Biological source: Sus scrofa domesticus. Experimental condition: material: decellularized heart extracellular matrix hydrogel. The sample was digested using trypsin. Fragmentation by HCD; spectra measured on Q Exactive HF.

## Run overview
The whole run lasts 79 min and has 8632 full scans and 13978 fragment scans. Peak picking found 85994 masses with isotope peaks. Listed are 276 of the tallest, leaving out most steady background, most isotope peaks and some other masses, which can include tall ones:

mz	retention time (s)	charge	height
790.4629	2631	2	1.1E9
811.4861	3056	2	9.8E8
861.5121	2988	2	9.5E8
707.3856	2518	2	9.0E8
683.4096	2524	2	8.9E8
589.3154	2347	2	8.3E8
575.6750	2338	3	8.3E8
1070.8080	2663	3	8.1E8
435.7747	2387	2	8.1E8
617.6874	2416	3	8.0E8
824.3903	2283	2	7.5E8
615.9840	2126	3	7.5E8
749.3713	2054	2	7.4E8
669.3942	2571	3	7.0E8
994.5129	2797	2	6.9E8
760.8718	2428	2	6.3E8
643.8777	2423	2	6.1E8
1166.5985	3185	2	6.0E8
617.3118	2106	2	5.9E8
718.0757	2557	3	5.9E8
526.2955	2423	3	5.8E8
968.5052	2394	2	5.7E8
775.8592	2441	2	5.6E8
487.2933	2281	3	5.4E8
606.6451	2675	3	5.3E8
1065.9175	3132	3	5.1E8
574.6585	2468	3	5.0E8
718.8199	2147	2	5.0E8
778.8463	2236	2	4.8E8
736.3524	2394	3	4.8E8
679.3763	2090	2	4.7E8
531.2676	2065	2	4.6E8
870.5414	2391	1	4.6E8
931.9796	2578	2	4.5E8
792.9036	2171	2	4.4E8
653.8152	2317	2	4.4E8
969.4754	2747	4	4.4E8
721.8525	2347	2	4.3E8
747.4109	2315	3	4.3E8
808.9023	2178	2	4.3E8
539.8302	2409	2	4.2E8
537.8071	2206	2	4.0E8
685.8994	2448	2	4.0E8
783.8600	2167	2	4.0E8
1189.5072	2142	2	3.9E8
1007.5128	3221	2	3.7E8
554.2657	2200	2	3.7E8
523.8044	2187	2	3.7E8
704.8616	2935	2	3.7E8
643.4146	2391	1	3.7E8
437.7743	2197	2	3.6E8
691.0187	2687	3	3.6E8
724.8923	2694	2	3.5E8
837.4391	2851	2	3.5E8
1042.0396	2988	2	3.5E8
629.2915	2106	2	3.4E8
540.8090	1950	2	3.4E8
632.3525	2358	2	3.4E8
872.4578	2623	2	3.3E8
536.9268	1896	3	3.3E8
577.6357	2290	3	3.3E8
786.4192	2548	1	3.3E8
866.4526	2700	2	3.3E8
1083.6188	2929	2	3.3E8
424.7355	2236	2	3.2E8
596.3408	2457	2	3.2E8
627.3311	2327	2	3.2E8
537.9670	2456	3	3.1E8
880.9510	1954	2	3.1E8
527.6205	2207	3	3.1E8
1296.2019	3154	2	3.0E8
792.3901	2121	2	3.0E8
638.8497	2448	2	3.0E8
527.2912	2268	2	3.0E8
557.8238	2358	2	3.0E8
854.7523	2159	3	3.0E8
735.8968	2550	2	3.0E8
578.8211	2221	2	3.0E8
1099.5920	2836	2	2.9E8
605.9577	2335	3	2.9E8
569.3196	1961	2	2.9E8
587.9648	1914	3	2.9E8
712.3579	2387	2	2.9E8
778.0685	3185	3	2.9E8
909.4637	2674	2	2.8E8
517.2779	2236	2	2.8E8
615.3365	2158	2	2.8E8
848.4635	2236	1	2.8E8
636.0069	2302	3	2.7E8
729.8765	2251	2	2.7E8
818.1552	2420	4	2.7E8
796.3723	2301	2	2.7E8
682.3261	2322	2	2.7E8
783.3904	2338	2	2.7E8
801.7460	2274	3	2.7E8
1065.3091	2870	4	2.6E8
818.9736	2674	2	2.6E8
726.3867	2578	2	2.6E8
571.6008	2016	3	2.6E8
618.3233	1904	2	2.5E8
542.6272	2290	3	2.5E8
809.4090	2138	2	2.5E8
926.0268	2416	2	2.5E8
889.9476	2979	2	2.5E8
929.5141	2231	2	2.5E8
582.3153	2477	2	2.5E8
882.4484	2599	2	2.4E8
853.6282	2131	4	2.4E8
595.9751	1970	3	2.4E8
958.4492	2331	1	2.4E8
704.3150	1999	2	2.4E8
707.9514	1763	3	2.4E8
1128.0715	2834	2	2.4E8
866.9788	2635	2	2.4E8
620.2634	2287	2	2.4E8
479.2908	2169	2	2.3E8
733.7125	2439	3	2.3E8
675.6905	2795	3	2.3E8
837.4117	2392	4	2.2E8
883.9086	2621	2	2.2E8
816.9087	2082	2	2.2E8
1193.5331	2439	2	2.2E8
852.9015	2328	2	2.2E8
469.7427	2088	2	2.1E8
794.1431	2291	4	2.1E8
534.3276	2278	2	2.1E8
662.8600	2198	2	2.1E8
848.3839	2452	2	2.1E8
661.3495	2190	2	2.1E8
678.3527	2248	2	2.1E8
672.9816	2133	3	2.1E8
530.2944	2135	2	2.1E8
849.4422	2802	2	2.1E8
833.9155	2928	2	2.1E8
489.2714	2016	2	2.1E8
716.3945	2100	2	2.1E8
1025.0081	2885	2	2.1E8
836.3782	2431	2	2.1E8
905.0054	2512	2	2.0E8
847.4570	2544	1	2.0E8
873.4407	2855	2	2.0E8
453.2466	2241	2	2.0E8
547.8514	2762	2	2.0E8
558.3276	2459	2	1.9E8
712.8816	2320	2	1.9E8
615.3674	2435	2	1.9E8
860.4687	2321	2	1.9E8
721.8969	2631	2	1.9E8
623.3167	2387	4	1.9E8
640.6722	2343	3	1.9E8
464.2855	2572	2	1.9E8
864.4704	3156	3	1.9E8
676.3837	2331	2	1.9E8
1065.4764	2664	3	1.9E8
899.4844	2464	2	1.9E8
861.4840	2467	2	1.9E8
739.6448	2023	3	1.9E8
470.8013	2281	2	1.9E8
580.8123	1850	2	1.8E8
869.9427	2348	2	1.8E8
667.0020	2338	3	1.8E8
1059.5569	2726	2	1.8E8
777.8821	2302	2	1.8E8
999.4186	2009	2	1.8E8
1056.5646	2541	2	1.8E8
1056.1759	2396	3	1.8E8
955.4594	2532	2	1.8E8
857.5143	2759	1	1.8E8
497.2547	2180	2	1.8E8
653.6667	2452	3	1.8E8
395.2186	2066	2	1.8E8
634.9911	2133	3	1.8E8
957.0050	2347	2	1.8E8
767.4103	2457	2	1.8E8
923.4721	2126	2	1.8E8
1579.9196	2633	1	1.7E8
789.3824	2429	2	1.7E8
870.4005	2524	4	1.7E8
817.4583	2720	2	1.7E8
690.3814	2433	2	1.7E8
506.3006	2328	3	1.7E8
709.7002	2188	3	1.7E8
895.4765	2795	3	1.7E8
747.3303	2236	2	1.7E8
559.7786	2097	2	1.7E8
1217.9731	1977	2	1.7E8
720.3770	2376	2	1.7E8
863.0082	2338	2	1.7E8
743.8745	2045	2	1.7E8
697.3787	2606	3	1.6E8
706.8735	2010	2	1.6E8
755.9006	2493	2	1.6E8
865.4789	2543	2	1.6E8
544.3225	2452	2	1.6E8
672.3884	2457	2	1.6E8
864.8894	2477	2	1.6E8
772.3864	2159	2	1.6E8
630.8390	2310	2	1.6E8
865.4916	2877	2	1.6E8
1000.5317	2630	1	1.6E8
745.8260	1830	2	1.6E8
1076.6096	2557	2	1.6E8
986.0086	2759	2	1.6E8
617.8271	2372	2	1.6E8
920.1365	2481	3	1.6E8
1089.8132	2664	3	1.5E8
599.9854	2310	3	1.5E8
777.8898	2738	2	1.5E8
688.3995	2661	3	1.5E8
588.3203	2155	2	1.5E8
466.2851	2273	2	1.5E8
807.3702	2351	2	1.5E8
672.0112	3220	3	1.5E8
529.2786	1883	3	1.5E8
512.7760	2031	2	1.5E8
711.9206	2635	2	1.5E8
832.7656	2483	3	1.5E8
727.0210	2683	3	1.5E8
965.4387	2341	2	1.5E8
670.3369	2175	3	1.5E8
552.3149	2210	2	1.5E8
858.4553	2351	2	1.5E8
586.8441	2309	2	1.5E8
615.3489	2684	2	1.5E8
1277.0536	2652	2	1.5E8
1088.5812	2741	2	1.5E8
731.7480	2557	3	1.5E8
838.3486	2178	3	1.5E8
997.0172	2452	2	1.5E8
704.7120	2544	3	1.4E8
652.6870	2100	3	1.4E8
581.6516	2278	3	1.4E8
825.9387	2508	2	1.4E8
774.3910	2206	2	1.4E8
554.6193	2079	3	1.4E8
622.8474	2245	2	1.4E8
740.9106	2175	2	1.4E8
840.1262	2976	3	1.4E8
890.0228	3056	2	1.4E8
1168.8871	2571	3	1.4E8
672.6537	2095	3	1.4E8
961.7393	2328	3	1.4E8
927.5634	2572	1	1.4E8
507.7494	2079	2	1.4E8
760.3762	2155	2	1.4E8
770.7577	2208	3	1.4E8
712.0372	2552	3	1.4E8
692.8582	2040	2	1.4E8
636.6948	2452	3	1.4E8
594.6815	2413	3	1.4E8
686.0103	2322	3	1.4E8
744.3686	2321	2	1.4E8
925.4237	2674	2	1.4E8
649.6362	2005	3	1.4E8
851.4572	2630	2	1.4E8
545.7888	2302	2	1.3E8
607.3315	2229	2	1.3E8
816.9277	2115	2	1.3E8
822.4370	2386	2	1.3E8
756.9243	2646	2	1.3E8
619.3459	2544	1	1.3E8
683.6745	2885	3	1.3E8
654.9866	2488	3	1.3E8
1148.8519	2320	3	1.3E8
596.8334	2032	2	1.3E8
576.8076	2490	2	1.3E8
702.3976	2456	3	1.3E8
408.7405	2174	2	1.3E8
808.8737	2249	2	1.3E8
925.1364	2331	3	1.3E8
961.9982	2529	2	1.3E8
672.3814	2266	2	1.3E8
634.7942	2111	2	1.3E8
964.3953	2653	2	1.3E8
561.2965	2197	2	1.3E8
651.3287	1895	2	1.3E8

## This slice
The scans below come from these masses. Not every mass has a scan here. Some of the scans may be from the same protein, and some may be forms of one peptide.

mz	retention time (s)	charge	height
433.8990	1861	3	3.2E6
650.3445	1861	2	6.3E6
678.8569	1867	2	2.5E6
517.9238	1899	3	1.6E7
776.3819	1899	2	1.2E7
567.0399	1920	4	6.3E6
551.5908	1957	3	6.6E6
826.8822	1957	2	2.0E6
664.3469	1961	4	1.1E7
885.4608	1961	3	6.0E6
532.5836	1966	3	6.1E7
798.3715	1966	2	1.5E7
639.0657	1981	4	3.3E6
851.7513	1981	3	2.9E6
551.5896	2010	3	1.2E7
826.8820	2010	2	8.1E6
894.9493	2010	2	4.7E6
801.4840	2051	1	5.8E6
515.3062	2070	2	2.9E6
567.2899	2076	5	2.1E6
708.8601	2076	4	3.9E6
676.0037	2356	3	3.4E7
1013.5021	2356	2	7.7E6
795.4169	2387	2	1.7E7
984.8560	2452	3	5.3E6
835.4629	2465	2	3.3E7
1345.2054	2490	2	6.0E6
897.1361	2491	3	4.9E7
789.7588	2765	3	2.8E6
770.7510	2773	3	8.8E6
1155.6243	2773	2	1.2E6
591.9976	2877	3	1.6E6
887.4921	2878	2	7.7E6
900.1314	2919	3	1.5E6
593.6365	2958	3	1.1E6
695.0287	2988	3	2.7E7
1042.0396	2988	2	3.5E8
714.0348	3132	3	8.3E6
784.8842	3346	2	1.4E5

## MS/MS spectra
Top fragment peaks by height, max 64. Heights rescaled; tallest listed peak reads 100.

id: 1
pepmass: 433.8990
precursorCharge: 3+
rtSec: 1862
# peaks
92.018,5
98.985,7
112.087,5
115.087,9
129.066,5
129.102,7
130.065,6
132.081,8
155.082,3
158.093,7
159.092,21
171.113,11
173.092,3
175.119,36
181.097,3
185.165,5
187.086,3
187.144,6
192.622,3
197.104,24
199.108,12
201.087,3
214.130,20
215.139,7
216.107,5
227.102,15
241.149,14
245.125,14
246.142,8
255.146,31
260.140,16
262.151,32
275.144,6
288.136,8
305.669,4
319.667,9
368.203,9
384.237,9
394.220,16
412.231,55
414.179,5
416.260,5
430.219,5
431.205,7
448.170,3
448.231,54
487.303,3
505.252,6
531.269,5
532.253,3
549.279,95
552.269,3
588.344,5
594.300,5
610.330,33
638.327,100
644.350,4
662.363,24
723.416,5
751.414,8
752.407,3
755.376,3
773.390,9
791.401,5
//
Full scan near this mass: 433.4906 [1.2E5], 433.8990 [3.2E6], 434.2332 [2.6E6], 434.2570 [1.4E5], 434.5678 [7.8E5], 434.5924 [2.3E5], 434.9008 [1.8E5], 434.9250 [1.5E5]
Peak identities: y1 175.119; y2 262.151; y3 448.231; y4 549.279; y4++ 275.144; y5 662.363; y6 791.401; b2 214.130; b4 412.231; b5++ 255.146; b6 638.327; b6++ 319.667; b7 751.414; y1-NH3 158.093; y2-NH3 245.125; y3-H2O 430.219; y3-NH3 431.205; y3-NH3++ 216.107; y4-H2O 531.269; y4-NH3 532.253; y5-H2O 644.350; y6-H2O 773.390; b2-NH3 197.104; b4-H2O 394.220; b5-H2O++ 246.142; a4 384.237; a6 610.330; a7 723.416; internal-PT-CO 171.113; internal-PT-H2O 181.097; internal-IT-CO 187.144; internal-PT 199.108; internal-IT 215.139; internal-PE 227.102; internal-TW-CO 260.140; internal-TW 288.136; imm. R-NH3 112.087; imm. W 159.092
Sequence: GRPTPEITWSR
ID confidence: 99%
Protein: Titin (A0A8D0P1X1)

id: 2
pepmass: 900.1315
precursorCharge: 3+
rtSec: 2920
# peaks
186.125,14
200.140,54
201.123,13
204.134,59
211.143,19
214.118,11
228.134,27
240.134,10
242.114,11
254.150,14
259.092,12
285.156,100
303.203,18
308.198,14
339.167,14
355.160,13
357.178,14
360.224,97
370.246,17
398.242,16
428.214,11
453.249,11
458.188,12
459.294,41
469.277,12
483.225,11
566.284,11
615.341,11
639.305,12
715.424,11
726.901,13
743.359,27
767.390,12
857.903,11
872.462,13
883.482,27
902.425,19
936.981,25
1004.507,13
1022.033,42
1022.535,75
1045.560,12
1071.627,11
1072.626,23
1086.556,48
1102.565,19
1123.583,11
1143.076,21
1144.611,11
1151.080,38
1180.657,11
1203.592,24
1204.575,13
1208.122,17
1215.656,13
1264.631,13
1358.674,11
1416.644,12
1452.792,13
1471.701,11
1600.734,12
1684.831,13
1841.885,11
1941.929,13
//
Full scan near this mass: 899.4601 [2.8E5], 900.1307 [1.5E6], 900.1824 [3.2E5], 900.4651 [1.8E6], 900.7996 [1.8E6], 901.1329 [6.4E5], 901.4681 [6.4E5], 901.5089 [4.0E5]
Peak identities: y2 204.134; y3 303.203; y4 360.224; y5 459.294; y15++ 872.462; y16++ 936.981; y18++ 1022.033; y19++ 1086.556; y20++ 1151.080; y22++ 1264.631; b3 285.156; b4 398.242; y2-H2O 186.125; b6-NH3 639.305; a4 370.246; internal-GVG 214.118; internal-NLE-H2O 339.167; internal-NLE 357.178; internal-AENI 428.214; y18++ isotope 1022.535
Sequence: AVNLEEGIEYEFRVYAENIVGVGK
ID confidence: 90%
Protein: Titin (A0A8D0P1X1)

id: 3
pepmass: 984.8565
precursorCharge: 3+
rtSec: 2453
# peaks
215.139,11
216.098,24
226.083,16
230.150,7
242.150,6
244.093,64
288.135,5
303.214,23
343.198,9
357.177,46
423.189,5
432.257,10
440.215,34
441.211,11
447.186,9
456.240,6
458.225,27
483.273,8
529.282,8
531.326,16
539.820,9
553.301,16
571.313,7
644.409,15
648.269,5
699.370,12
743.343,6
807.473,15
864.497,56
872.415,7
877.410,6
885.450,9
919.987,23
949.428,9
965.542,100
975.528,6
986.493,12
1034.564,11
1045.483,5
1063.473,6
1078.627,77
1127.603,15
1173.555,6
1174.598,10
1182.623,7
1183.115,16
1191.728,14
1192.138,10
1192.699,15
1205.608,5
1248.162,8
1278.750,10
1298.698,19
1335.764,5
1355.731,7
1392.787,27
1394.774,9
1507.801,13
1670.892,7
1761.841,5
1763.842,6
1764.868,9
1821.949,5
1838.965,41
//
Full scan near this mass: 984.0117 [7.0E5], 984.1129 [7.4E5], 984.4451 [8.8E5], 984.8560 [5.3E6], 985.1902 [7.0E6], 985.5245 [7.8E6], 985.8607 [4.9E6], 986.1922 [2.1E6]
Peak identities: y2 303.214; y3 432.257; y4 531.326; y5 644.409; y6 807.473; y7 864.497; y8 965.542; y8++ 483.273; y9 1078.627; y9++ 539.820; y10 1191.728; y11 1278.750; y12 1335.764; y13 1392.787; y14 1507.801; y15 1670.892; y17 1838.965; y17++ 919.987; y19++ 1034.564; y20++ 1127.603; y22++ 1248.162; y23++ 1298.698; b2 244.093; b3 357.177; b4 458.225; b5 571.313; b6 699.370; b7 885.450; b8 986.493; b16 1761.841; y17-NH3 1821.949; y18-NH3++ 975.528; y21-H2O++ 1182.623; y21-NH3++ 1183.115; b2-H2O 226.083; b4-H2O 440.215; b5-H2O 553.301; b16-H2O++ 872.415; a2 216.098; internal-IT 215.139; internal-TK 230.150; internal-LQ 242.150; internal-WT 288.135; internal-TLQ 343.198; internal-PAYD 447.186
Sequence: NEITLQWTKPAYDGGSIITGYIVEKR
ID confidence: 99%
Protein: Titin (A0A8D0P1X1)

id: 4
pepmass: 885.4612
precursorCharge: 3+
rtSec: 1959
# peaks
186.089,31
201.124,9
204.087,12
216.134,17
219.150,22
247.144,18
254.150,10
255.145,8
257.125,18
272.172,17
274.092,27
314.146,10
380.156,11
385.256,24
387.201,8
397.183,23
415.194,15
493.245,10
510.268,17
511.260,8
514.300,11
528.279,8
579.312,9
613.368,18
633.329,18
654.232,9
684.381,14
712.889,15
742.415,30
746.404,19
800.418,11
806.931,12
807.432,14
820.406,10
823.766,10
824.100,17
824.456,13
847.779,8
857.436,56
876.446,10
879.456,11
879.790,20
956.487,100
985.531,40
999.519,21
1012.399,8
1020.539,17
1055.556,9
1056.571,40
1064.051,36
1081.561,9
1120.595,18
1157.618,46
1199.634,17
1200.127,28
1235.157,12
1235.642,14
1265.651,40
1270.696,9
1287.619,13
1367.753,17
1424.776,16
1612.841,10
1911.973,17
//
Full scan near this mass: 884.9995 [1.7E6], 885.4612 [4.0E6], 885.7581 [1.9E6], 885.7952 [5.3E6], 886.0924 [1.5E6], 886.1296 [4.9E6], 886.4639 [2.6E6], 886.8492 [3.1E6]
Peak identities: y2 272.172; y3 385.256; y4 514.300; y5 613.368; y6 742.415; y7 857.436; y8 985.531; y9 1056.571; y10 1157.618; y10++ 579.312; y11 1270.696; y12 1367.753; y12++ 684.381; y13 1424.776; y13++ 712.889; y15++ 806.931; y18 1911.973; y18++ 956.487; y19++ 1020.539; y20++ 1064.051; y21++ 1120.595; y23++ 1199.634; y24++ 1235.157; y24+++ 823.766; b2 186.089; b3 257.125; b4 314.146; b5 415.194; b6 528.279; b14 1287.619; y2-NH3 255.145; b5-H2O 397.183; b6-H2O 510.268; a5 387.201; p-H2O+++ 879.456; p-NH3+++ 879.790; internal-IS 201.124; internal-SK 216.134; y15++ isotope 807.432; y24+++ isotope 824.100; y23++ isotope 1200.127
Sequence: NAAGTISKPSDSTGPITAKDEVELPR
ID confidence: 99%
Protein: Titin (A0A8D0P1X1)

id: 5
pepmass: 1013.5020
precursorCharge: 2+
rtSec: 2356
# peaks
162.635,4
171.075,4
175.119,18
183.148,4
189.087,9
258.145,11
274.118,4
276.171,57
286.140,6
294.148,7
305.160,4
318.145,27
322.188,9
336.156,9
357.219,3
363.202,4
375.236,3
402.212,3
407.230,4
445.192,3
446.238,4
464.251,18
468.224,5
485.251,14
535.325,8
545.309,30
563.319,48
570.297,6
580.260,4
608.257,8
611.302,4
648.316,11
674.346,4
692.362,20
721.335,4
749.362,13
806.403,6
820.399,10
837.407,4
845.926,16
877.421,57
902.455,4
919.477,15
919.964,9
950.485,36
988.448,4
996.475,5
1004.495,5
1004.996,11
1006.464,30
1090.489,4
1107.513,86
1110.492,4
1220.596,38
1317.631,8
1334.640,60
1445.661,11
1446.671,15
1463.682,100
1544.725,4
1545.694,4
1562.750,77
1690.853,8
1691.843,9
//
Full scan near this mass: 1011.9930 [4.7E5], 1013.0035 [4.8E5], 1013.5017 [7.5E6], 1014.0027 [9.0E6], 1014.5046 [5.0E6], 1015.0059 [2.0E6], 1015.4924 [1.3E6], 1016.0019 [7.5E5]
Peak identities: y1 175.119; y2 322.188; y3 485.251; y4 648.316; y5 749.362; y6 820.399; y7 877.421; y8 1006.464; y9 1107.513; y10 1220.596; y11 1334.640; y12 1463.682; y13 1562.750; y14 1690.853; y14++ 845.926; b2 189.087; b3 336.156; b4 464.251; b5 563.319; b6 692.362; b7 806.403; y2-NH3 305.160; y3-NH3 468.224; y8-H2O 988.448; y9-NH3 1090.489; y12-H2O 1445.661; y14-NH3++ 837.407; b2-H2O 171.075; b3-H2O 318.145; b4-H2O 446.238; b5-H2O 545.309; b6-H2O 674.346; b8-NH3 902.455; a5 535.325; p-H2O++ 1004.495; p-NH3++ 1004.996; internal-FK 276.171; internal-SFK 363.202; internal-FKV 375.236; y12-H2O isotope 1446.671; y14 isotope 1691.843
Sequence: TSFKVENLTEGATYYFR
ID confidence: 99%
Protein: Titin (A0A8D0P1X1)

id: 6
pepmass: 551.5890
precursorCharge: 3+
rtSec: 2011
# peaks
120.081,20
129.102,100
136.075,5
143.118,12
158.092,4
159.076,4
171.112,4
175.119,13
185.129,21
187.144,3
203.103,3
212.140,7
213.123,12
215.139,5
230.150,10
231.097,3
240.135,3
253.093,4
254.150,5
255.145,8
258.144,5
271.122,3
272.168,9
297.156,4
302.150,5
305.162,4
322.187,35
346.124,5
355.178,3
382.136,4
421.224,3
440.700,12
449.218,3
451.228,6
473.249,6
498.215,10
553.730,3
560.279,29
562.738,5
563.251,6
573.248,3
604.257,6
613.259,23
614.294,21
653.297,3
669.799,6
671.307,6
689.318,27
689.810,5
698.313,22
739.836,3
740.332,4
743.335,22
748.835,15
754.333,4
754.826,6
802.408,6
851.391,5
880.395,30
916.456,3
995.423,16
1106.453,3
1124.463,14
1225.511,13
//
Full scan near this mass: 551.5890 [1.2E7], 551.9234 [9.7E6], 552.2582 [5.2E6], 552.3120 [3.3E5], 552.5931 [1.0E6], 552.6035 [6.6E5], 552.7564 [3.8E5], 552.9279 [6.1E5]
Peak identities: y1 175.119; y2 322.187; y3 451.228; y4 614.294; y5 743.335; y6 880.395; y6++ 440.700; y7 995.423; y7++ 498.215; y8 1124.463; y8++ 562.738; y9 1225.511; y9++ 613.259; y10++ 669.799; y11++ 698.313; y12++ 748.835; b2 258.144; y1-NH3 158.092; y2-NH3 305.162; y8-H2O 1106.453; y8-H2O++ 553.730; y9-H2O++ 604.257; b2-H2O 240.135; b3-H2O 297.156; a1 129.102; a2 230.150; internal-GL-CO 143.118; internal-TG 159.076; internal-GL 171.112; internal-LT-CO 187.144; internal-TE-CO 203.103; internal-LT 215.139; internal-TE 231.097; internal-DH 253.093; internal-TED 346.124; internal-EDH 382.136; imm. F 120.081; imm. Y 136.075
Sequence: [Carbamidomethyl]-VTGLTEDHEYEFR
ID confidence: 85%
Alternatives: anything else (15%)
Protein: Titin (A0A8D0P1X1)

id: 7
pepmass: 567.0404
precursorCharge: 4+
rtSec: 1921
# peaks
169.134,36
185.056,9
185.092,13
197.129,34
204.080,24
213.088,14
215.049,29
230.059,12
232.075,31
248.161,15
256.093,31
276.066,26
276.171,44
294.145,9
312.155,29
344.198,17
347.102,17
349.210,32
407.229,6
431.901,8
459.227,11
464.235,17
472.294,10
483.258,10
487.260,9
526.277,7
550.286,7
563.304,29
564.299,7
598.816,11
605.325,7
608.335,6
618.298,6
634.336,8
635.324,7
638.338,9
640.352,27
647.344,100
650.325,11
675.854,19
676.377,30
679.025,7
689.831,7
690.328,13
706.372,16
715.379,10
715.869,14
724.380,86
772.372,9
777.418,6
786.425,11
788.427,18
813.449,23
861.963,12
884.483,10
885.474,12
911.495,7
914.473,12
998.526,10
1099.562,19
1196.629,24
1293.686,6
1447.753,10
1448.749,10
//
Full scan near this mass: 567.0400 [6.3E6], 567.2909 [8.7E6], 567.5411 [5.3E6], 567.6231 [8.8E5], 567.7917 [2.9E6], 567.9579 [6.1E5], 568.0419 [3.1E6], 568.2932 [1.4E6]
Peak identities: y2 248.161; y3 349.210; y4 464.235; y5 563.304; y7 813.449; y7++ 407.229; y8 884.483; y9 998.526; y10++ 550.286; y11 1196.629; y11++ 598.816; y12 1293.686; y12++ 647.344; y12+++ 431.901; y13++ 675.854; y14 1447.753; y14++ 724.380; y14+++ 483.258; y15++ 788.427; y16++ 861.963; y17++ 911.495; y18+++ 640.352; b2 232.075; b3 347.102; y12-H2O++ 638.338; y14-H2O++ 715.379; y14-NH3++ 715.869; a2 204.080; internal-PV-CO 169.134; internal-DP-CO 185.092; internal-PV 197.129; internal-DP 213.088; internal-C[Carbamidomethyl]D 276.066; internal-FK 276.171; internal-DPV 312.155; internal-PVF 344.198; internal-DPVF 459.227; internal-PVFK 472.294; internal-PPTNAH 618.298; y14 isotope 1448.749
Sequence: AC[Carbamidomethyl]DPVFKPGPPTNAHIVDTTK
ID confidence: 99%
Protein: Titin (A0A8D0P1X1)

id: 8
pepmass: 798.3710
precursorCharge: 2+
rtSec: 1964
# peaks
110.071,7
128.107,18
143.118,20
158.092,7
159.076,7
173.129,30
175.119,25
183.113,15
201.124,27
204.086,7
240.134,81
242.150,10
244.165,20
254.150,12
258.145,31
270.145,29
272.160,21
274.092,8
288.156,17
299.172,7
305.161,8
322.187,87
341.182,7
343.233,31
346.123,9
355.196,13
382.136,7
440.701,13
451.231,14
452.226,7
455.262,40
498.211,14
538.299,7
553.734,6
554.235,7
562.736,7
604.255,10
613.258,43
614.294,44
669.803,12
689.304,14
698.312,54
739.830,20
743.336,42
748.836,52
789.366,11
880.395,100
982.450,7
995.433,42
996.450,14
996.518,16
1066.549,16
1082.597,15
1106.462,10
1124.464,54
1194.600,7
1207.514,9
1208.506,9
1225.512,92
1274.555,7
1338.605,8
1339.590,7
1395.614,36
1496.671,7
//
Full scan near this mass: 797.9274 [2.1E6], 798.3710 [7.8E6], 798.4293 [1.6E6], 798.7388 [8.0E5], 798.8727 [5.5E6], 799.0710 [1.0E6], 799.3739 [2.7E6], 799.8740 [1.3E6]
Compared with scan 6, the neutral mass is about 57.02 Da lighter. Shared peaks include that scan's y7++, y8, y8++, y9, y9++, y10++, y11++ and y12++. Moved by the same mass: that scan's b2 to 201.124.
Peak identities: y1 175.119; y2 322.187; y3 451.231; y4 614.294; y5 743.336; y6 880.395; y6++ 440.701; y7++ 498.211; y8 1124.464; y8++ 562.736; y9 1225.512; y9++ 613.258; y10 1338.605; y10++ 669.803; y11 1395.614; y11++ 698.312; y12 1496.671; y12++ 748.836; b2 201.124; b3 258.145; b9 982.450; b11 1274.555; y1-NH3 158.092; y2-NH3 305.161; y8-H2O 1106.462; y8-H2O++ 553.734; y9-H2O++ 604.255; y11-H2O++ 689.304; y12-H2O++ 739.830; b2-H2O 183.113; b3-H2O 240.134; a2 173.129; p-H2O++ 789.366; internal-TG 159.076; internal-TGL-H2O 254.150; internal-TGL 272.160; internal-TED 346.123; internal-EDH 382.136; imm. H 110.071; y8-H2O++ isotope 554.235
Sequence: VTGLTEDHEYEFR
ID confidence: 99%
Protein: Titin (A0A8D0P1X1)

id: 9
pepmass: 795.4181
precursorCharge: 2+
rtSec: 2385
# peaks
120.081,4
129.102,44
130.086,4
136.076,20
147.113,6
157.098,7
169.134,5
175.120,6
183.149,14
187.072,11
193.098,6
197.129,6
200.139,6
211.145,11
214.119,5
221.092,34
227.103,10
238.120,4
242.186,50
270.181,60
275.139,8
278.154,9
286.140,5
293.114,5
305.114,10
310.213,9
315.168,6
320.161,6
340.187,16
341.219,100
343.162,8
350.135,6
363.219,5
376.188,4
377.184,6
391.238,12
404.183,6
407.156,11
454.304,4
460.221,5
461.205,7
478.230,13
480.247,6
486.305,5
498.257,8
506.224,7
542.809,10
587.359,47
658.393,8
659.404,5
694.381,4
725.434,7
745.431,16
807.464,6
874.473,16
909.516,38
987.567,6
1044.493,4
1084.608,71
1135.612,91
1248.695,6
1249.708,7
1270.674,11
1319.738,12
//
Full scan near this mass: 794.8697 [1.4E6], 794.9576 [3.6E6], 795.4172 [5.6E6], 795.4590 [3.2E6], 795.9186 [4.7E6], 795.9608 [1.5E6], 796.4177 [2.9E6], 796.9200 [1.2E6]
Peak identities: y1 147.113; y2 278.154; y3 391.238; y5 587.359; y6 658.393; y7 745.431; y8 874.473; y10 1084.608; y10++ 542.809; y12 1270.674; b2 221.092; b3 320.161; b4 377.184; b5 506.224; y1-H2O 129.102; y1-NH3 130.086; a2 193.098; a5 478.230; internal-GVG 214.119; internal-VGE 286.140; internal-PVL 310.213; internal-EPL 340.187; internal-GVGE 343.162; internal-PLESA 498.257; imm. Y 136.076
Sequence: YGVGEPLESAPVLMK
ID confidence: 99%
Protein: Titin (A0A8D0P1X1)

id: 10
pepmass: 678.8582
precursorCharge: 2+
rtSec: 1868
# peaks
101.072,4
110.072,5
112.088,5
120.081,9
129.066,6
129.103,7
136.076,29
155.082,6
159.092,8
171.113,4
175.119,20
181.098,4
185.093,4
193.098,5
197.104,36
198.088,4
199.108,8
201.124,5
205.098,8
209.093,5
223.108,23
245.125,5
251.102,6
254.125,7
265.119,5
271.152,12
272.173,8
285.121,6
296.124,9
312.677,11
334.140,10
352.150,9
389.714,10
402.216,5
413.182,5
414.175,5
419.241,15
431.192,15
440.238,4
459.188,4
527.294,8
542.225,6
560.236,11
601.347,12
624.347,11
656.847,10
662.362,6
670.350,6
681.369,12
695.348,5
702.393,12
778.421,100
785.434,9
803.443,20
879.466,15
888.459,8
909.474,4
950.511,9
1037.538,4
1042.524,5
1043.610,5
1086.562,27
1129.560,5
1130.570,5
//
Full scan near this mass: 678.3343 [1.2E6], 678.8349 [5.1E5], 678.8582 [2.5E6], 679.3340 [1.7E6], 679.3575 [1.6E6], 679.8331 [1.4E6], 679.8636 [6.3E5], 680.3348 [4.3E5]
Compared with scan 1, this peptide measures about 57.03 Da heavier. Recurring here: scan 1's y1 and y5. Shifted by that mass: scan 1's b2 to 271.152, b6 to 695.348.
Peak identities: y1 175.119; y5 662.362; y7 888.459; y9 1086.562; b2 271.152; b6 695.348; b8 909.474; y2-NH3 245.125; b2-NH3 254.125; imm. R-NH3 112.088; imm. W 159.092
Sequence: [Carbamidomethyl]-GRPTPEITWSR
ID confidence: 55%
Alternatives: anything else (45%)
Protein: Titin (A0A8D0P1X1), if the peptide is right

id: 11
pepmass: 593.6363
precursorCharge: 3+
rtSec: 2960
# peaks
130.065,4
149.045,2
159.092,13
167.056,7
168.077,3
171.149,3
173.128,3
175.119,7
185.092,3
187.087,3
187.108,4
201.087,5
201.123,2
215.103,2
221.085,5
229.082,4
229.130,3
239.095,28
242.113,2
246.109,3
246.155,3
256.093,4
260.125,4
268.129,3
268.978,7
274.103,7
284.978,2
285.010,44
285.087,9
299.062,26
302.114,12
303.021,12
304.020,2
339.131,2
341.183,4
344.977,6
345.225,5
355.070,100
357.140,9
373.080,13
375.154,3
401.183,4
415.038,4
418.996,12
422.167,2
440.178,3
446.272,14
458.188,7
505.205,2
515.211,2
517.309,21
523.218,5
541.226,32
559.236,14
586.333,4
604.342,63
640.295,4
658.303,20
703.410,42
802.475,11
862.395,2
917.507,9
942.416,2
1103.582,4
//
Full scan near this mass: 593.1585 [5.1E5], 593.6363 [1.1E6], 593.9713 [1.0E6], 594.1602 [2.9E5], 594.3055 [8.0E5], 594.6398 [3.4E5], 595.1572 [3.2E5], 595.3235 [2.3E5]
Peak identities: y1 175.119; y2 246.155; y3 345.225; y4 446.272; y5 517.309; y6 604.342; y7 703.410; y8 802.475; y9 917.507; y10 1103.582; b2 274.103; b3 375.154; b7 862.395; y2-NH3 229.130; y6-H2O 586.333; b2-H2O 256.093; b3-H2O 357.140; b4-H2O 458.188; b5-H2O 559.236; b6-H2O 658.303; a2 246.109; internal-TV-CO 173.128; internal-VS 187.108; internal-TV 201.123; internal-DV 215.103; internal-SAT-H2O 242.113; internal-SAT 260.125; internal-WD 302.114; internal-VWD 401.183; imm. W 159.092
Sequence: [Carbamidomethyl]-DTTTTVWDVVSATVAR
ID confidence: 70%
Alternatives: anything else (30%)
Protein: Titin (A0A8D0P1X1), if the peptide is right

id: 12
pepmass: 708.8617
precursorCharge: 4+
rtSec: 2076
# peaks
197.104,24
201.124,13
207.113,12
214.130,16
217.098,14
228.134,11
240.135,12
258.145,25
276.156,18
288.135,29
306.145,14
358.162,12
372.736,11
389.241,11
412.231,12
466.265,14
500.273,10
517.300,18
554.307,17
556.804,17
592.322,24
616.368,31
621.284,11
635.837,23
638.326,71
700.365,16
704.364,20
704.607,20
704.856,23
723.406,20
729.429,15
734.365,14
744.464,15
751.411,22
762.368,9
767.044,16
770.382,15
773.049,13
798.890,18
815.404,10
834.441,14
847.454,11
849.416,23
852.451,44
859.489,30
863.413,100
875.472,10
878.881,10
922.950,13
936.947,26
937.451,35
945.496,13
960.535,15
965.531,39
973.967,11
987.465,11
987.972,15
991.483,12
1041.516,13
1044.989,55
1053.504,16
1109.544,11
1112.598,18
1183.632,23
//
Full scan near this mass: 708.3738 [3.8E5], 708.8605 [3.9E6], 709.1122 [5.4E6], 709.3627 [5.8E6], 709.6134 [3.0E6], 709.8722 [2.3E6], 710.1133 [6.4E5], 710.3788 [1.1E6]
Relative to scan 1, the neutral mass is about 1532.74 Da heavier. Recurring here: that scan's b2, b4, b6 and b7. Shifted by that mass, divided by the ion's charge: that scan's y4++ to 1041.516 (y17++ here).
Peak identities: y2 276.156; y3 389.241; y4 517.300; y5 616.368; y6 744.464; y6++ 372.736; y7 859.489; y8 960.535; y9++ 554.307; y17++ 1041.516; b2 214.130; b4 412.231; b6 638.326; b7 751.411; b8 852.451; b13++ 770.382; b14++ 798.890; b15++ 863.413; b16++ 936.947; b17++ 987.465; b18++ 1044.989; b21+++ 815.404; y2-H2O 258.145; y4-NH3 500.273; b2-NH3 197.104; b8-H2O 834.441; p-H2O++++ 704.364; p-NH3++++ 704.607; internal-VQ 228.134; internal-TW 288.135; p-NH3++++ isotope 704.856; b16++ isotope 937.451; b17++ isotope 987.972
Sequence: GRPTPEITWSREEGEFTDKVQIEK
ID confidence: 99%
Protein: Titin (A0A8D0P1X1)

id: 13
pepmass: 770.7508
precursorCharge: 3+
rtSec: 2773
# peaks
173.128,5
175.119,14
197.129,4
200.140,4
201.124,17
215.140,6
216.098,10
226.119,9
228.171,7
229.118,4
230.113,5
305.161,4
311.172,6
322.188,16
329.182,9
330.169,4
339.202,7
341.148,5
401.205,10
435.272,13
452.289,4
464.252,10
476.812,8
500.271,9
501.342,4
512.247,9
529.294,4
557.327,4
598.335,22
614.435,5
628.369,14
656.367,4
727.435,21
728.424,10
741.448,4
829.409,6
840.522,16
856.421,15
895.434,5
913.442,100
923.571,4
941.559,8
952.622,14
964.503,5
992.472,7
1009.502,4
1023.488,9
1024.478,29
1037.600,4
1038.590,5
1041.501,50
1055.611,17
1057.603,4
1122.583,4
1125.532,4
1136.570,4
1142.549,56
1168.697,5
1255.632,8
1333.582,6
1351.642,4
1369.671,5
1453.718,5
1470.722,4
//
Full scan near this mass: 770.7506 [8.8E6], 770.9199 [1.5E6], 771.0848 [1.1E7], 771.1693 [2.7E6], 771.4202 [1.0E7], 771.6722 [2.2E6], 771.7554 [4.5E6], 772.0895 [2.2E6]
Peak identities: y1 175.119; y2 322.188; y3 435.272; y4 598.335; y6 856.421; y7 913.442; y8 1041.501; y9 1142.549; y10 1255.632; y11 1369.671; y12 1470.722; b2 228.171; b5 557.327; b6 628.369; b7 727.435; b8 840.522; b10 1055.611; b11 1168.697; y2-NH3 305.161; y7-H2O 895.434; y8-H2O 1023.488; y8-NH3 1024.478; y8-H2O++ 512.247; y9-NH3 1125.532; b10-H2O 1037.600; b10-NH3 1038.590; internal-SL-CO 173.128; internal-IT-H2O 197.129; internal-SL 201.124; internal-IT 215.140; internal-TN 216.098; internal-TQ 230.113; internal-ITN-H2O 311.172; internal-ITN 329.182; internal-SLE 330.169; internal-SLEA 401.205
Sequence: VKSLEAVITNLTQGEEYLFR
ID confidence: 99%
Protein: Titin (A0A8D0P1X1)

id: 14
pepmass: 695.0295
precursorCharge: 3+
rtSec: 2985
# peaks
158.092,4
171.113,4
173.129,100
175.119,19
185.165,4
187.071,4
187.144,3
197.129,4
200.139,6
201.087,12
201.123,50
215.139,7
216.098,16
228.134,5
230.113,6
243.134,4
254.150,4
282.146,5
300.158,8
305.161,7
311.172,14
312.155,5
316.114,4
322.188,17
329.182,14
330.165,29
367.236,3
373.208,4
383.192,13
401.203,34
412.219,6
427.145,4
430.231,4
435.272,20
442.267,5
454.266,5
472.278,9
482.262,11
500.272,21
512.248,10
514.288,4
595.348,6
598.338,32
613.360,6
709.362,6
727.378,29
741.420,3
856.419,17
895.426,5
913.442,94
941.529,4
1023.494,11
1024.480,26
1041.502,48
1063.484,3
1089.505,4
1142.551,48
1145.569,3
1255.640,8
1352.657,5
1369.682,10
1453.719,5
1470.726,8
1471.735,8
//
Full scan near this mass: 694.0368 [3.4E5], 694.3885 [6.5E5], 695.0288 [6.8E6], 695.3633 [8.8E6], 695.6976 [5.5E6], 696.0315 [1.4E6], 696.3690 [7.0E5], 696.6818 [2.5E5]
Compared with scan 13, the neutral mass is about 227.16 Da lighter. Recurring here: that scan's y4, y6, y7, y8, y9, y10, y11 and y12. Moved by the same mass: scan 13's b5 to 330.165 (b3 here), b6 to 401.203 (b4 here), b7 to 500.272 (b5 here), b8 to 613.360 (b6 here), b11 to 941.529 (b9 here).
Peak identities: y1 175.119; y2 322.188; y3 435.272; y4 598.338; y5 727.378; y6 856.419; y7 913.442; y8 1041.502; y9 1142.551; y10 1255.640; y11 1369.682; y12 1470.726; b2 201.123; b3 330.165; b4 401.203; b5 500.272; b6 613.360; b9 941.529; y1-NH3 158.092; y2-NH3 305.161; y5-H2O 709.362; y7-H2O 895.426; y8-H2O 1023.494; y8-NH3 1024.480; y8-H2O++ 512.248; y11-NH3 1352.657; b3-H2O 312.155; b4-H2O 383.192; b5-H2O 482.262; b6-H2O 595.348; a2 173.129; a4 373.208; a5 472.278; internal-AV 171.113; internal-GE 187.071; internal-IT-CO 187.144; internal-IT-H2O 197.129; internal-NL-CO 200.139; internal-EA 201.087; internal-IT 215.139; internal-TN 216.098; internal-NL 228.134; internal-TQ 230.113; internal-LE 243.134; internal-EAV-H2O 282.146; internal-EAV 300.158; internal-ITN-H2O 311.172; internal-GEE 316.114; internal-ITN 329.182; internal-TNLT 430.231; internal-ITNL 442.267; y12 isotope 1471.735
Sequence: SLEAVITNLTQGEEYLFR
ID confidence: 99%
Protein: Titin (A0A8D0P1X1)

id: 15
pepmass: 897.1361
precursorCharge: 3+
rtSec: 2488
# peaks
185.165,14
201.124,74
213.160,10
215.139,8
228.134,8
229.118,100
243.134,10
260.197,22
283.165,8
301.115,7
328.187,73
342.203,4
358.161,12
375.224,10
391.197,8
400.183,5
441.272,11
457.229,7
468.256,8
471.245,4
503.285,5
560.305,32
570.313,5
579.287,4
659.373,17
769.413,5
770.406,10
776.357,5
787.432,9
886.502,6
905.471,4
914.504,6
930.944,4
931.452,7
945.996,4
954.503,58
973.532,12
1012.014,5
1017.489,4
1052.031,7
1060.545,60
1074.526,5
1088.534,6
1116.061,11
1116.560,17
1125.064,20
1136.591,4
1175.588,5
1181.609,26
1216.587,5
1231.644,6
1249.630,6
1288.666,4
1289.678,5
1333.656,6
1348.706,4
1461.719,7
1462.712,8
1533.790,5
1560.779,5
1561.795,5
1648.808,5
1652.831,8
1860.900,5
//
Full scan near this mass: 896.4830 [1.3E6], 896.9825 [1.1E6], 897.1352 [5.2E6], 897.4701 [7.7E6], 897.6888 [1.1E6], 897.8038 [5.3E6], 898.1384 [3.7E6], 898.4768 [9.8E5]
Peak identities: y2 260.197; y3 375.224; y4 503.285; y5 560.305; y6 659.373; y7 787.432; y8 886.502; y9 973.532; y10 1136.591; y15 1652.831; y17++ 954.503; y18++ 1012.014; y19++ 1060.545; y20++ 1125.064; y21++ 1181.609; b2 229.118; b3 328.187; b4 441.272; b5 570.313; y7-NH3 770.406; y17-NH3++ 945.996; y19-NH3++ 1052.031; y20-H2O++ 1116.061; y20-NH3++ 1116.560; a2 201.124; internal-LV-CO 185.165; internal-LV 213.160; internal-IE-CO 215.139; internal-VQ 228.134; internal-IE 243.134; internal-GQD 301.115; internal-VIE 342.203; internal-VGQD 400.183; internal-PDVR 468.256
Sequence: DLVIEPDVRPGFNTYSVQVGQDLK
ID confidence: 99%
Protein: Titin (A0A8D0P1X1)

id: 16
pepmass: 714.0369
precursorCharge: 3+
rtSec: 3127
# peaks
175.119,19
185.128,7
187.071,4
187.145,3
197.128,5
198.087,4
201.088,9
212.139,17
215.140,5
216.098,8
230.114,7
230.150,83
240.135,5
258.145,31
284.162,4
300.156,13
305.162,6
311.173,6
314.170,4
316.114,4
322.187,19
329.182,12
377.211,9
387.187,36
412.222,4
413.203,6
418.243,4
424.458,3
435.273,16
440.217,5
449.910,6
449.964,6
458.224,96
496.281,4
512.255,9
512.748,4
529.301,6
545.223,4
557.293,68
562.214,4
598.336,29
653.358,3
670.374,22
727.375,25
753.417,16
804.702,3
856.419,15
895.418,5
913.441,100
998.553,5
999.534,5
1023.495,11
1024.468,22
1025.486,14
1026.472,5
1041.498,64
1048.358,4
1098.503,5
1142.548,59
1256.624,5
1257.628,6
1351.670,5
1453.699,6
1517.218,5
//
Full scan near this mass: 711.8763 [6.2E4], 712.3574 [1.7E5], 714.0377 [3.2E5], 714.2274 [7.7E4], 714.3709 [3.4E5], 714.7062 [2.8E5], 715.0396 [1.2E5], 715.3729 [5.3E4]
Compared with scan 14, the neutral mass is about 57.02 Da heavier. The peaks in common include scan 14's y2, y3, y4, y5, y6, y7, y8 and y9. Shifted by that mass: that scan's b2 to 258.145, b3 to 387.187, b4 to 458.224, b5 to 557.293, b6 to 670.374.
Peak identities: y1 175.119; y2 322.187; y3 435.273; y4 598.336; y5 727.375; y6 856.419; y7 913.441; y8 1041.498; y9 1142.548; b2 258.145; b3 387.187; b4 458.224; b5 557.293; b6 670.374; b9 998.553; y2-NH3 305.162; y3-NH3 418.243; y8-H2O 1023.495; y8-NH3 1024.468; y11-H2O 1351.670; y12-NH3 1453.699; b2-H2O 240.135; b4-H2O 440.217; b7-H2O 753.417; a2 230.150; a5 529.301; internal-GE 187.071; internal-IT-CO 187.145; internal-IT-H2O 197.128; internal-TN-H2O 198.087; internal-EA 201.088; internal-IT 215.140; internal-TN 216.098; internal-TQ 230.114; internal-EAV 300.156; internal-ITN-H2O 311.173; internal-LEA 314.170; internal-GEE 316.114; internal-ITN 329.182
Sequence: [Carbamidomethyl]-SLEAVITNLTQGEEYLFR
ID confidence: 75%
Alternatives: anything else (25%)
Protein: Titin (A0A8D0P1X1), if the peptide is right

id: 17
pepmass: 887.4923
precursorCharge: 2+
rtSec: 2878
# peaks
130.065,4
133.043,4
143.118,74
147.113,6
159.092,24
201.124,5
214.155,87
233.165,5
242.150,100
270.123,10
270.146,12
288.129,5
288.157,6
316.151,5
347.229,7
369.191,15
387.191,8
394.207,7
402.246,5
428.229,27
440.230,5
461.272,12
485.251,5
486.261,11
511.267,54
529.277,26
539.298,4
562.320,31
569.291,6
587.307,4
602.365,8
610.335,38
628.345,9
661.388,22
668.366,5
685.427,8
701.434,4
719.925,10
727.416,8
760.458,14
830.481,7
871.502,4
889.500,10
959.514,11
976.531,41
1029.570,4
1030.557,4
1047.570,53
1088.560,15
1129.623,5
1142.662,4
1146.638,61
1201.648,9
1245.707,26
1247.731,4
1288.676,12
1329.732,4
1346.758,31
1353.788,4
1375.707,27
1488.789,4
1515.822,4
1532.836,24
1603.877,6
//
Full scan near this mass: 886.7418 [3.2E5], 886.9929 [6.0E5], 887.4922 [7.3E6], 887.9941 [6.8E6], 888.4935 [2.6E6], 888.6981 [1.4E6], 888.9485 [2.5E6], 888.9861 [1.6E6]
Peak identities: y1 147.113; y3 347.229; y4 461.272; y5 562.320; y6 661.388; y7 760.458; y8 889.500; y9 976.531; y10 1047.570; y11 1146.638; y12 1245.707; y13 1346.758; y14 1532.836; y15 1603.877; b2 242.150; b3 428.229; b4 529.277; b5 628.345; b6 727.416; y9-NH3 959.514; y13-NH3 1329.732; b4-H2O 511.267; b5-H2O 610.335; a1 143.118; a2 214.155; internal-TV 201.124; internal-SEV 316.151; internal-VASE 387.191; imm. W 159.092
Sequence: [Carbamidomethyl]-LAWTVVASEVVTNSLK
ID confidence: 90%
Protein: Titin (A0A8D0P1X1)

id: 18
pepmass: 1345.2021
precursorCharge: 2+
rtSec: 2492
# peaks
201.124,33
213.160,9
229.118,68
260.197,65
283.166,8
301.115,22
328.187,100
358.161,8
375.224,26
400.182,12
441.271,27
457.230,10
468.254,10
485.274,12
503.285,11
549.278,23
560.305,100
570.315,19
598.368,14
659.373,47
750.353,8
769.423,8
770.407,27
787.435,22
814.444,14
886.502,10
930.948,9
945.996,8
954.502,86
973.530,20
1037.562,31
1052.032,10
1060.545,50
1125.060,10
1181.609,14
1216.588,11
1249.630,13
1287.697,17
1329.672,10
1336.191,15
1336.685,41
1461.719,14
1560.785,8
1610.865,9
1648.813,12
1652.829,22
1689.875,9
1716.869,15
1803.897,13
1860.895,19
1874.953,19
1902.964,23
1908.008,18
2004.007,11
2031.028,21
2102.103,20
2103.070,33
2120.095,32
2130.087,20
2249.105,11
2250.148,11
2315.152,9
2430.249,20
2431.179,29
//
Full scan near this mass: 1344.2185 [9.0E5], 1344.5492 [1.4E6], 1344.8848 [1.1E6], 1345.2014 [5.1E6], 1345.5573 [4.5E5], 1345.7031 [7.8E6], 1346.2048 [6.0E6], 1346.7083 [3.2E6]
Same neutral mass as scan 15, in a different charge state and at about the same time. The peaks in common include that scan's y7, y8, y9, y15, y17++, y19++, y20++ and y21++.
Peak identities: y2 260.197; y3 375.224; y4 503.285; y5 560.305; y6 659.373; y7 787.435; y8 886.502; y9 973.530; y15 1652.829; y17 1908.008; y17++ 954.502; y19 2120.095; y19++ 1060.545; y20 2249.105; y20++ 1125.060; y21++ 1181.609; b2 229.118; b3 328.187; b4 441.271; b5 570.315; b9 1037.562; b15 1716.869; b16 1803.897; b17 1902.964; b18 2031.028; b19 2130.087; b21 2315.152; y4-H2O 485.274; y7-H2O 769.423; y7-NH3 770.407; y17-NH3++ 945.996; y19-NH3 2103.070; y19-NH3++ 1052.032; a2 201.124; a19 2102.103; p-H2O++ 1336.191; p-NH3++ 1336.685; internal-LV 213.160; internal-GQD 301.115; internal-VGQD 400.182; internal-PDVR 468.254
Sequence: DLVIEPDVRPGFNTYSVQVGQDLK
ID confidence: 99%
Protein: Titin (A0A8D0P1X1)

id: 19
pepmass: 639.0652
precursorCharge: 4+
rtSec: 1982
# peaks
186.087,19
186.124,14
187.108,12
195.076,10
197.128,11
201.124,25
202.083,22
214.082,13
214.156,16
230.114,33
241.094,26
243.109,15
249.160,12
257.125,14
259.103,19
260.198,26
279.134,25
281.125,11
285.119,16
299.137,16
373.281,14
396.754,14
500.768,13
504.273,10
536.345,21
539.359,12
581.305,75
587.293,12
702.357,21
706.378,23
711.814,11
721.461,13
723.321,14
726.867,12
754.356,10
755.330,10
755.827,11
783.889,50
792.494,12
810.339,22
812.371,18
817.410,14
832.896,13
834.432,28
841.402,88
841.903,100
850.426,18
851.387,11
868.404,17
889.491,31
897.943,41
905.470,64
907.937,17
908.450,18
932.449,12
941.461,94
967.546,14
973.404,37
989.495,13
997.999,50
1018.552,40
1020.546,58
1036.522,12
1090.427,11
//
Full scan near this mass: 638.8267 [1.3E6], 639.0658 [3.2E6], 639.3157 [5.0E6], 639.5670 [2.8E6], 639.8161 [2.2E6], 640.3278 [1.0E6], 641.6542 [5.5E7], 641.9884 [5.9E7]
Peak identities: y2 260.198; y3 373.281; y4 536.345; y6 721.461; y7 792.494; y7++ 396.754; y12++ 726.867; y13++ 783.889; y14++ 841.402; y15++ 897.943; y16++ 941.461; y17++ 997.999; b3 243.109; y14-NH3++ 832.896; y16-H2O++ 932.449; y17-NH3++ 989.495; y14++ isotope 841.903
Sequence: GANSTQLSIDNC[Carbamidomethyl]DRNDAGKYILK
ID confidence: 99%
Protein: Titin (A0A8D0P1X1)

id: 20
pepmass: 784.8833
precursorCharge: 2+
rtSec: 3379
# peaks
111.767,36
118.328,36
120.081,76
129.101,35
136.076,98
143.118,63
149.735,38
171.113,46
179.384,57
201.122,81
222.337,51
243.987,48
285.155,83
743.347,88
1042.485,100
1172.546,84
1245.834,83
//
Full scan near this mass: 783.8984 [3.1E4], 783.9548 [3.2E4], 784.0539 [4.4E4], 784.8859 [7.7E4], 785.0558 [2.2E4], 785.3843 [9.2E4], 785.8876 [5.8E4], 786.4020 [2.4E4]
Peak identities: y5 743.347; y8 1042.485; b2 171.113; b3 285.155; a2 143.118; imm. F 120.081; imm. Y 136.076
Sequence: AVNLEEGIEYEFR
ID confidence: 90%
Protein: Titin (A0A8D0P1X1)

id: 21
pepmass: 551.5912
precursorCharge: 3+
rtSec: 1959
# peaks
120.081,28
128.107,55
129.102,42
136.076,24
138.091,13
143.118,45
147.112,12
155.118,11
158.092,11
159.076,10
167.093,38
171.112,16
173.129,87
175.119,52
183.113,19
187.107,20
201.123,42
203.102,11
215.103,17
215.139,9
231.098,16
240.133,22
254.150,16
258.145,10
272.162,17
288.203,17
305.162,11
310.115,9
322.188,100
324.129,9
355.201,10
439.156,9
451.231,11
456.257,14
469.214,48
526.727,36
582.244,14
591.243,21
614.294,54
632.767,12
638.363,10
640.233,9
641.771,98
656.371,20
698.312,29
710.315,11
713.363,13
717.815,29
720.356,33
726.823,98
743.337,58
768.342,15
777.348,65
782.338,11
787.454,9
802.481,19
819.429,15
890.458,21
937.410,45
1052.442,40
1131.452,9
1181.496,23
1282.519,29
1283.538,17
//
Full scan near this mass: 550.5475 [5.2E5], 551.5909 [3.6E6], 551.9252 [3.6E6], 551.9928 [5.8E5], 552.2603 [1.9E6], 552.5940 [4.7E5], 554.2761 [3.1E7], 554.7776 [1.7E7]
Same precursor as scan 6. A modification may sit on another residue here, which would move the fragments between the two sites. The peaks in common include that scan's y1, y2, y3, y4 and y5.
Peak identities: y1 175.119; y2 322.188; y3 451.231; y4 614.294; y5 743.337; y6 937.410; y6++ 469.214; y7 1052.442; y7++ 526.727; y8 1181.496; y8++ 591.243; y9++ 641.771; y10++ 698.312; y11++ 726.823; y12++ 777.348; b2 201.123; b3 258.145; y1-NH3 158.092; y2-NH3 305.162; y8-H2O++ 582.244; y9-H2O++ 632.767; y11-H2O++ 717.815; y12-H2O++ 768.342; b2-H2O 183.113; b3-H2O 240.133; a2 173.129; internal-GL-CO 143.118; internal-TG 159.076; internal-GL 171.112; internal-TE-CO 203.102; internal-LT 215.139; internal-TE 231.098; internal-TGL-H2O 254.150; internal-TGL 272.162; internal-DH[Carbamidomethyl] 310.115; internal-H[Carbamidomethyl]E 324.129; internal-EDH[Carbamidomethyl] 439.156; imm. F 120.081; imm. Y 136.076
Sequence: VTGLTEDH[Carbamidomethyl]EYEFR
ID confidence: 90%
Protein: Titin (A0A8D0P1X1)

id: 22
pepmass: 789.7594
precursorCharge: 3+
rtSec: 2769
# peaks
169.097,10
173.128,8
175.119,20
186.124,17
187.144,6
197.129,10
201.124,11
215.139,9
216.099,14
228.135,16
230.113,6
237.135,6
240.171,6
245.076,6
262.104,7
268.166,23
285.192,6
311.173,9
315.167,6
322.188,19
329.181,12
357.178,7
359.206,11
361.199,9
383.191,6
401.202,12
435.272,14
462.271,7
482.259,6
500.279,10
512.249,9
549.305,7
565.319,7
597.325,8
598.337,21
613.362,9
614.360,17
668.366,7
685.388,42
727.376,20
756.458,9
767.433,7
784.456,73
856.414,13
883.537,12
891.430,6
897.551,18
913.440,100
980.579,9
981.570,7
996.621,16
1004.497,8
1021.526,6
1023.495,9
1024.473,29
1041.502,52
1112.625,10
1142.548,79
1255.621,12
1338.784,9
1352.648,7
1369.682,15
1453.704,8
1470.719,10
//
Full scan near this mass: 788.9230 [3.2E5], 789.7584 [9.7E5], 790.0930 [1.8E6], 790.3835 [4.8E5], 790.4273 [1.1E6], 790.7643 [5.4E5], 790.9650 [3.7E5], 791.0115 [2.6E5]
Against scan 13, this peptide measures about 57.03 Da heavier. Recurring here: scan 13's y4, y6, y7, y8, y9, y10, y11 and y12. Shifted by that mass: that scan's b2 to 285.192, b5 to 614.360, b6 to 685.388, b7 to 784.456, b8 to 897.551.
Peak identities: y1 175.119; y2 322.188; y3 435.272; y4 598.337; y5 727.376; y6 856.414; y7 913.440; y8 1041.502; y9 1142.548; y10 1255.621; y11 1369.682; y12 1470.719; b2 285.192; b5 614.360; b6 685.388; b7 784.456; b8 897.551; b10 1112.625; b11++ 613.362; y8-H2O 1023.495; y8-NH3 1024.473; y8-H2O++ 512.249; y11-NH3 1352.648; y12-NH3 1453.704; b2-NH3 268.166; b5-NH3 597.325; b6-NH3 668.366; b7-NH3 767.433; b9-H2O 980.579; b9-NH3 981.570; a7 756.458; internal-SL-CO 173.128; internal-IT-CO 187.144; internal-IT-H2O 197.129; internal-SL 201.124; internal-IT 215.139; internal-TN 216.099; internal-NL 228.135; internal-TQ 230.113; internal-ITN-H2O 311.173; internal-ITN 329.181; internal-SLEA 401.202
Sequence: [Carbamidomethyl]-VKSLEAVITNLTQGEEYLFR
ID confidence: 75%
Alternatives: anything else (25%)
Protein: Titin (A0A8D0P1X1), if the peptide is right

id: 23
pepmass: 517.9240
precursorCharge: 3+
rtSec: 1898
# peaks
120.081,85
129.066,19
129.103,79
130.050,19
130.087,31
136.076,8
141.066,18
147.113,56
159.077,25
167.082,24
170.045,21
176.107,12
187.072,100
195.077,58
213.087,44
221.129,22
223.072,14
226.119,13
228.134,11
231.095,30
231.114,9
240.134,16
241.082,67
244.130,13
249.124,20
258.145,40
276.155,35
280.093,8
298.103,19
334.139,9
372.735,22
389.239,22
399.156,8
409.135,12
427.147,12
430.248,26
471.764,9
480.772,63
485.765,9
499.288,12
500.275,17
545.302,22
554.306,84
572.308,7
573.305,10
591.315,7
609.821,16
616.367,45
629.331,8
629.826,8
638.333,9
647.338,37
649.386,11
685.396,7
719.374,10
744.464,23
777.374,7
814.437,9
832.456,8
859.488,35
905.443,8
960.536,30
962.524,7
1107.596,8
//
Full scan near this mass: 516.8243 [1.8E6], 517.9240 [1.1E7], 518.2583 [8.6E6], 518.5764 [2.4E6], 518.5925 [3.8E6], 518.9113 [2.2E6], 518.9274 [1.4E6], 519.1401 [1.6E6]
Compared with scan 12, this peptide measures about 1280.67 Da lighter. Shared peaks include that scan's y2, y3, y5, y6, y6++, y7, y8 and y9++.
Peak identities: y1 147.113; y2 276.155; y3 389.239; y5 616.367; y6 744.464; y6++ 372.735; y7 859.488; y7++ 430.248; y8 960.536; y8++ 480.772; y9 1107.596; y9++ 554.306; y11++ 647.338; y1-H2O 129.103; y1-NH3 130.087; y2-H2O 258.145; y4-H2O 499.288; y4-NH3 500.275; y8-H2O++ 471.764; y9-H2O++ 545.302; y10-H2O++ 609.821; y11-H2O++ 638.333; b2-H2O 241.082; b3-H2O 298.103; b4-H2O 427.147; a2 231.095; internal-EG-CO 159.077; internal-EG 187.072; internal-FT-CO 221.129; internal-VQ 228.134; internal-FT-H2O 231.114; internal-DK 244.130; internal-FT 249.124; internal-GEF 334.139; imm. F 120.081
Sequence: EEGEFTDKVQIEK
ID confidence: 99%
Protein: Titin (A0A8D0P1X1)

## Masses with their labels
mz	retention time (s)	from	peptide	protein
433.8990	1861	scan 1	GRPTPEITWSR	Titin (A0A8D0P1X1)
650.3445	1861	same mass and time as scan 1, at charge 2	GRPTPEITWSR	Titin (A0A8D0P1X1)
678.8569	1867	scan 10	[Carbamidomethyl]-GRPTPEITWSR (uncertain)	Titin (A0A8D0P1X1), if the peptide is right
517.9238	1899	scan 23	EEGEFTDKVQIEK	Titin (A0A8D0P1X1)
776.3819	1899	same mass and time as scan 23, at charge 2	EEGEFTDKVQIEK	Titin (A0A8D0P1X1)
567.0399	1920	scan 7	AC[Carbamidomethyl]DPVFKPGPPTNAHIVDTTK	Titin (A0A8D0P1X1)
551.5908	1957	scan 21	VTGLTEDH[Carbamidomethyl]EYEFR	Titin (A0A8D0P1X1)
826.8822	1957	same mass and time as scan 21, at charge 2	VTGLTEDH[Carbamidomethyl]EYEFR	Titin (A0A8D0P1X1)
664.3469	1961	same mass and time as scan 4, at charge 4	NAAGTISKPSDSTGPITAKDEVELPR	Titin (A0A8D0P1X1)
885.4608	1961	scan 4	NAAGTISKPSDSTGPITAKDEVELPR	Titin (A0A8D0P1X1)
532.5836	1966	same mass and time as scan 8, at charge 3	VTGLTEDHEYEFR	Titin (A0A8D0P1X1)
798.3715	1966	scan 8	VTGLTEDHEYEFR	Titin (A0A8D0P1X1)
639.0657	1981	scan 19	GANSTQLSIDNC[Carbamidomethyl]DRNDAGKYILK	Titin (A0A8D0P1X1)
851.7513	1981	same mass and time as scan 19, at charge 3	GANSTQLSIDNC[Carbamidomethyl]DRNDAGKYILK	Titin (A0A8D0P1X1)
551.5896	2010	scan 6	[Carbamidomethyl]-VTGLTEDHEYEFR	Titin (A0A8D0P1X1)
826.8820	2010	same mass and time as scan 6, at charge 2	[Carbamidomethyl]-VTGLTEDHEYEFR	Titin (A0A8D0P1X1)
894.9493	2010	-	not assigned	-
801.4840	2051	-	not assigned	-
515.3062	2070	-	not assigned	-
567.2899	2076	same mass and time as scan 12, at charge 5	GRPTPEITWSREEGEFTDKVQIEK	Titin (A0A8D0P1X1)
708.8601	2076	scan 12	GRPTPEITWSREEGEFTDKVQIEK	Titin (A0A8D0P1X1)
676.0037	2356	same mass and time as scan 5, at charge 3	TSFKVENLTEGATYYFR	Titin (A0A8D0P1X1)
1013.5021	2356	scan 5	TSFKVENLTEGATYYFR	Titin (A0A8D0P1X1)
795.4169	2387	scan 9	YGVGEPLESAPVLMK	Titin (A0A8D0P1X1)
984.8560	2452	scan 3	NEITLQWTKPAYDGGSIITGYIVEKR	Titin (A0A8D0P1X1)
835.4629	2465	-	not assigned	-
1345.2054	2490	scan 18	DLVIEPDVRPGFNTYSVQVGQDLK	Titin (A0A8D0P1X1)
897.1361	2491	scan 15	DLVIEPDVRPGFNTYSVQVGQDLK	Titin (A0A8D0P1X1)
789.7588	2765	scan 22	[Carbamidomethyl]-VKSLEAVITNLTQGEEYLFR (uncertain)	Titin (A0A8D0P1X1), if the peptide is right
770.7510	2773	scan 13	VKSLEAVITNLTQGEEYLFR	Titin (A0A8D0P1X1)
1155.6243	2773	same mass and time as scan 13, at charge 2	VKSLEAVITNLTQGEEYLFR	Titin (A0A8D0P1X1)
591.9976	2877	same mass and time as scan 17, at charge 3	[Carbamidomethyl]-LAWTVVASEVVTNSLK	Titin (A0A8D0P1X1)
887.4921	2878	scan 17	[Carbamidomethyl]-LAWTVVASEVVTNSLK	Titin (A0A8D0P1X1)
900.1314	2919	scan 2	AVNLEEGIEYEFRVYAENIVGVGK	Titin (A0A8D0P1X1)
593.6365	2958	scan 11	[Carbamidomethyl]-DTTTTVWDVVSATVAR (uncertain)	Titin (A0A8D0P1X1), if the peptide is right
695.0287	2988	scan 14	SLEAVITNLTQGEEYLFR	Titin (A0A8D0P1X1)
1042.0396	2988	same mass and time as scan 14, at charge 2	SLEAVITNLTQGEEYLFR	Titin (A0A8D0P1X1)
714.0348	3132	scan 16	[Carbamidomethyl]-SLEAVITNLTQGEEYLFR (uncertain)	Titin (A0A8D0P1X1), if the peptide is right
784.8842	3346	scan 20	AVNLEEGIEYEFR	Titin (A0A8D0P1X1)

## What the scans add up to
- Scans 1, 2, 3, 4, 5, 6, 7, 8, 9, 12, 13, 14, 15, 17, 18, 19, 20, 21 and 23: 16 peptides of Titin (A0A8D0P1X1). These scans cover residues 16791-16810, 16833-16856, 17092-17115, 17143-17168, 17207-17232, 17372-17387, 17407-17421, 17488-17500, 17521-17541, 17658-17704 and 17780-17796 of its 27034 residues. Scans 10, 11, 16 and 22 may belong here too.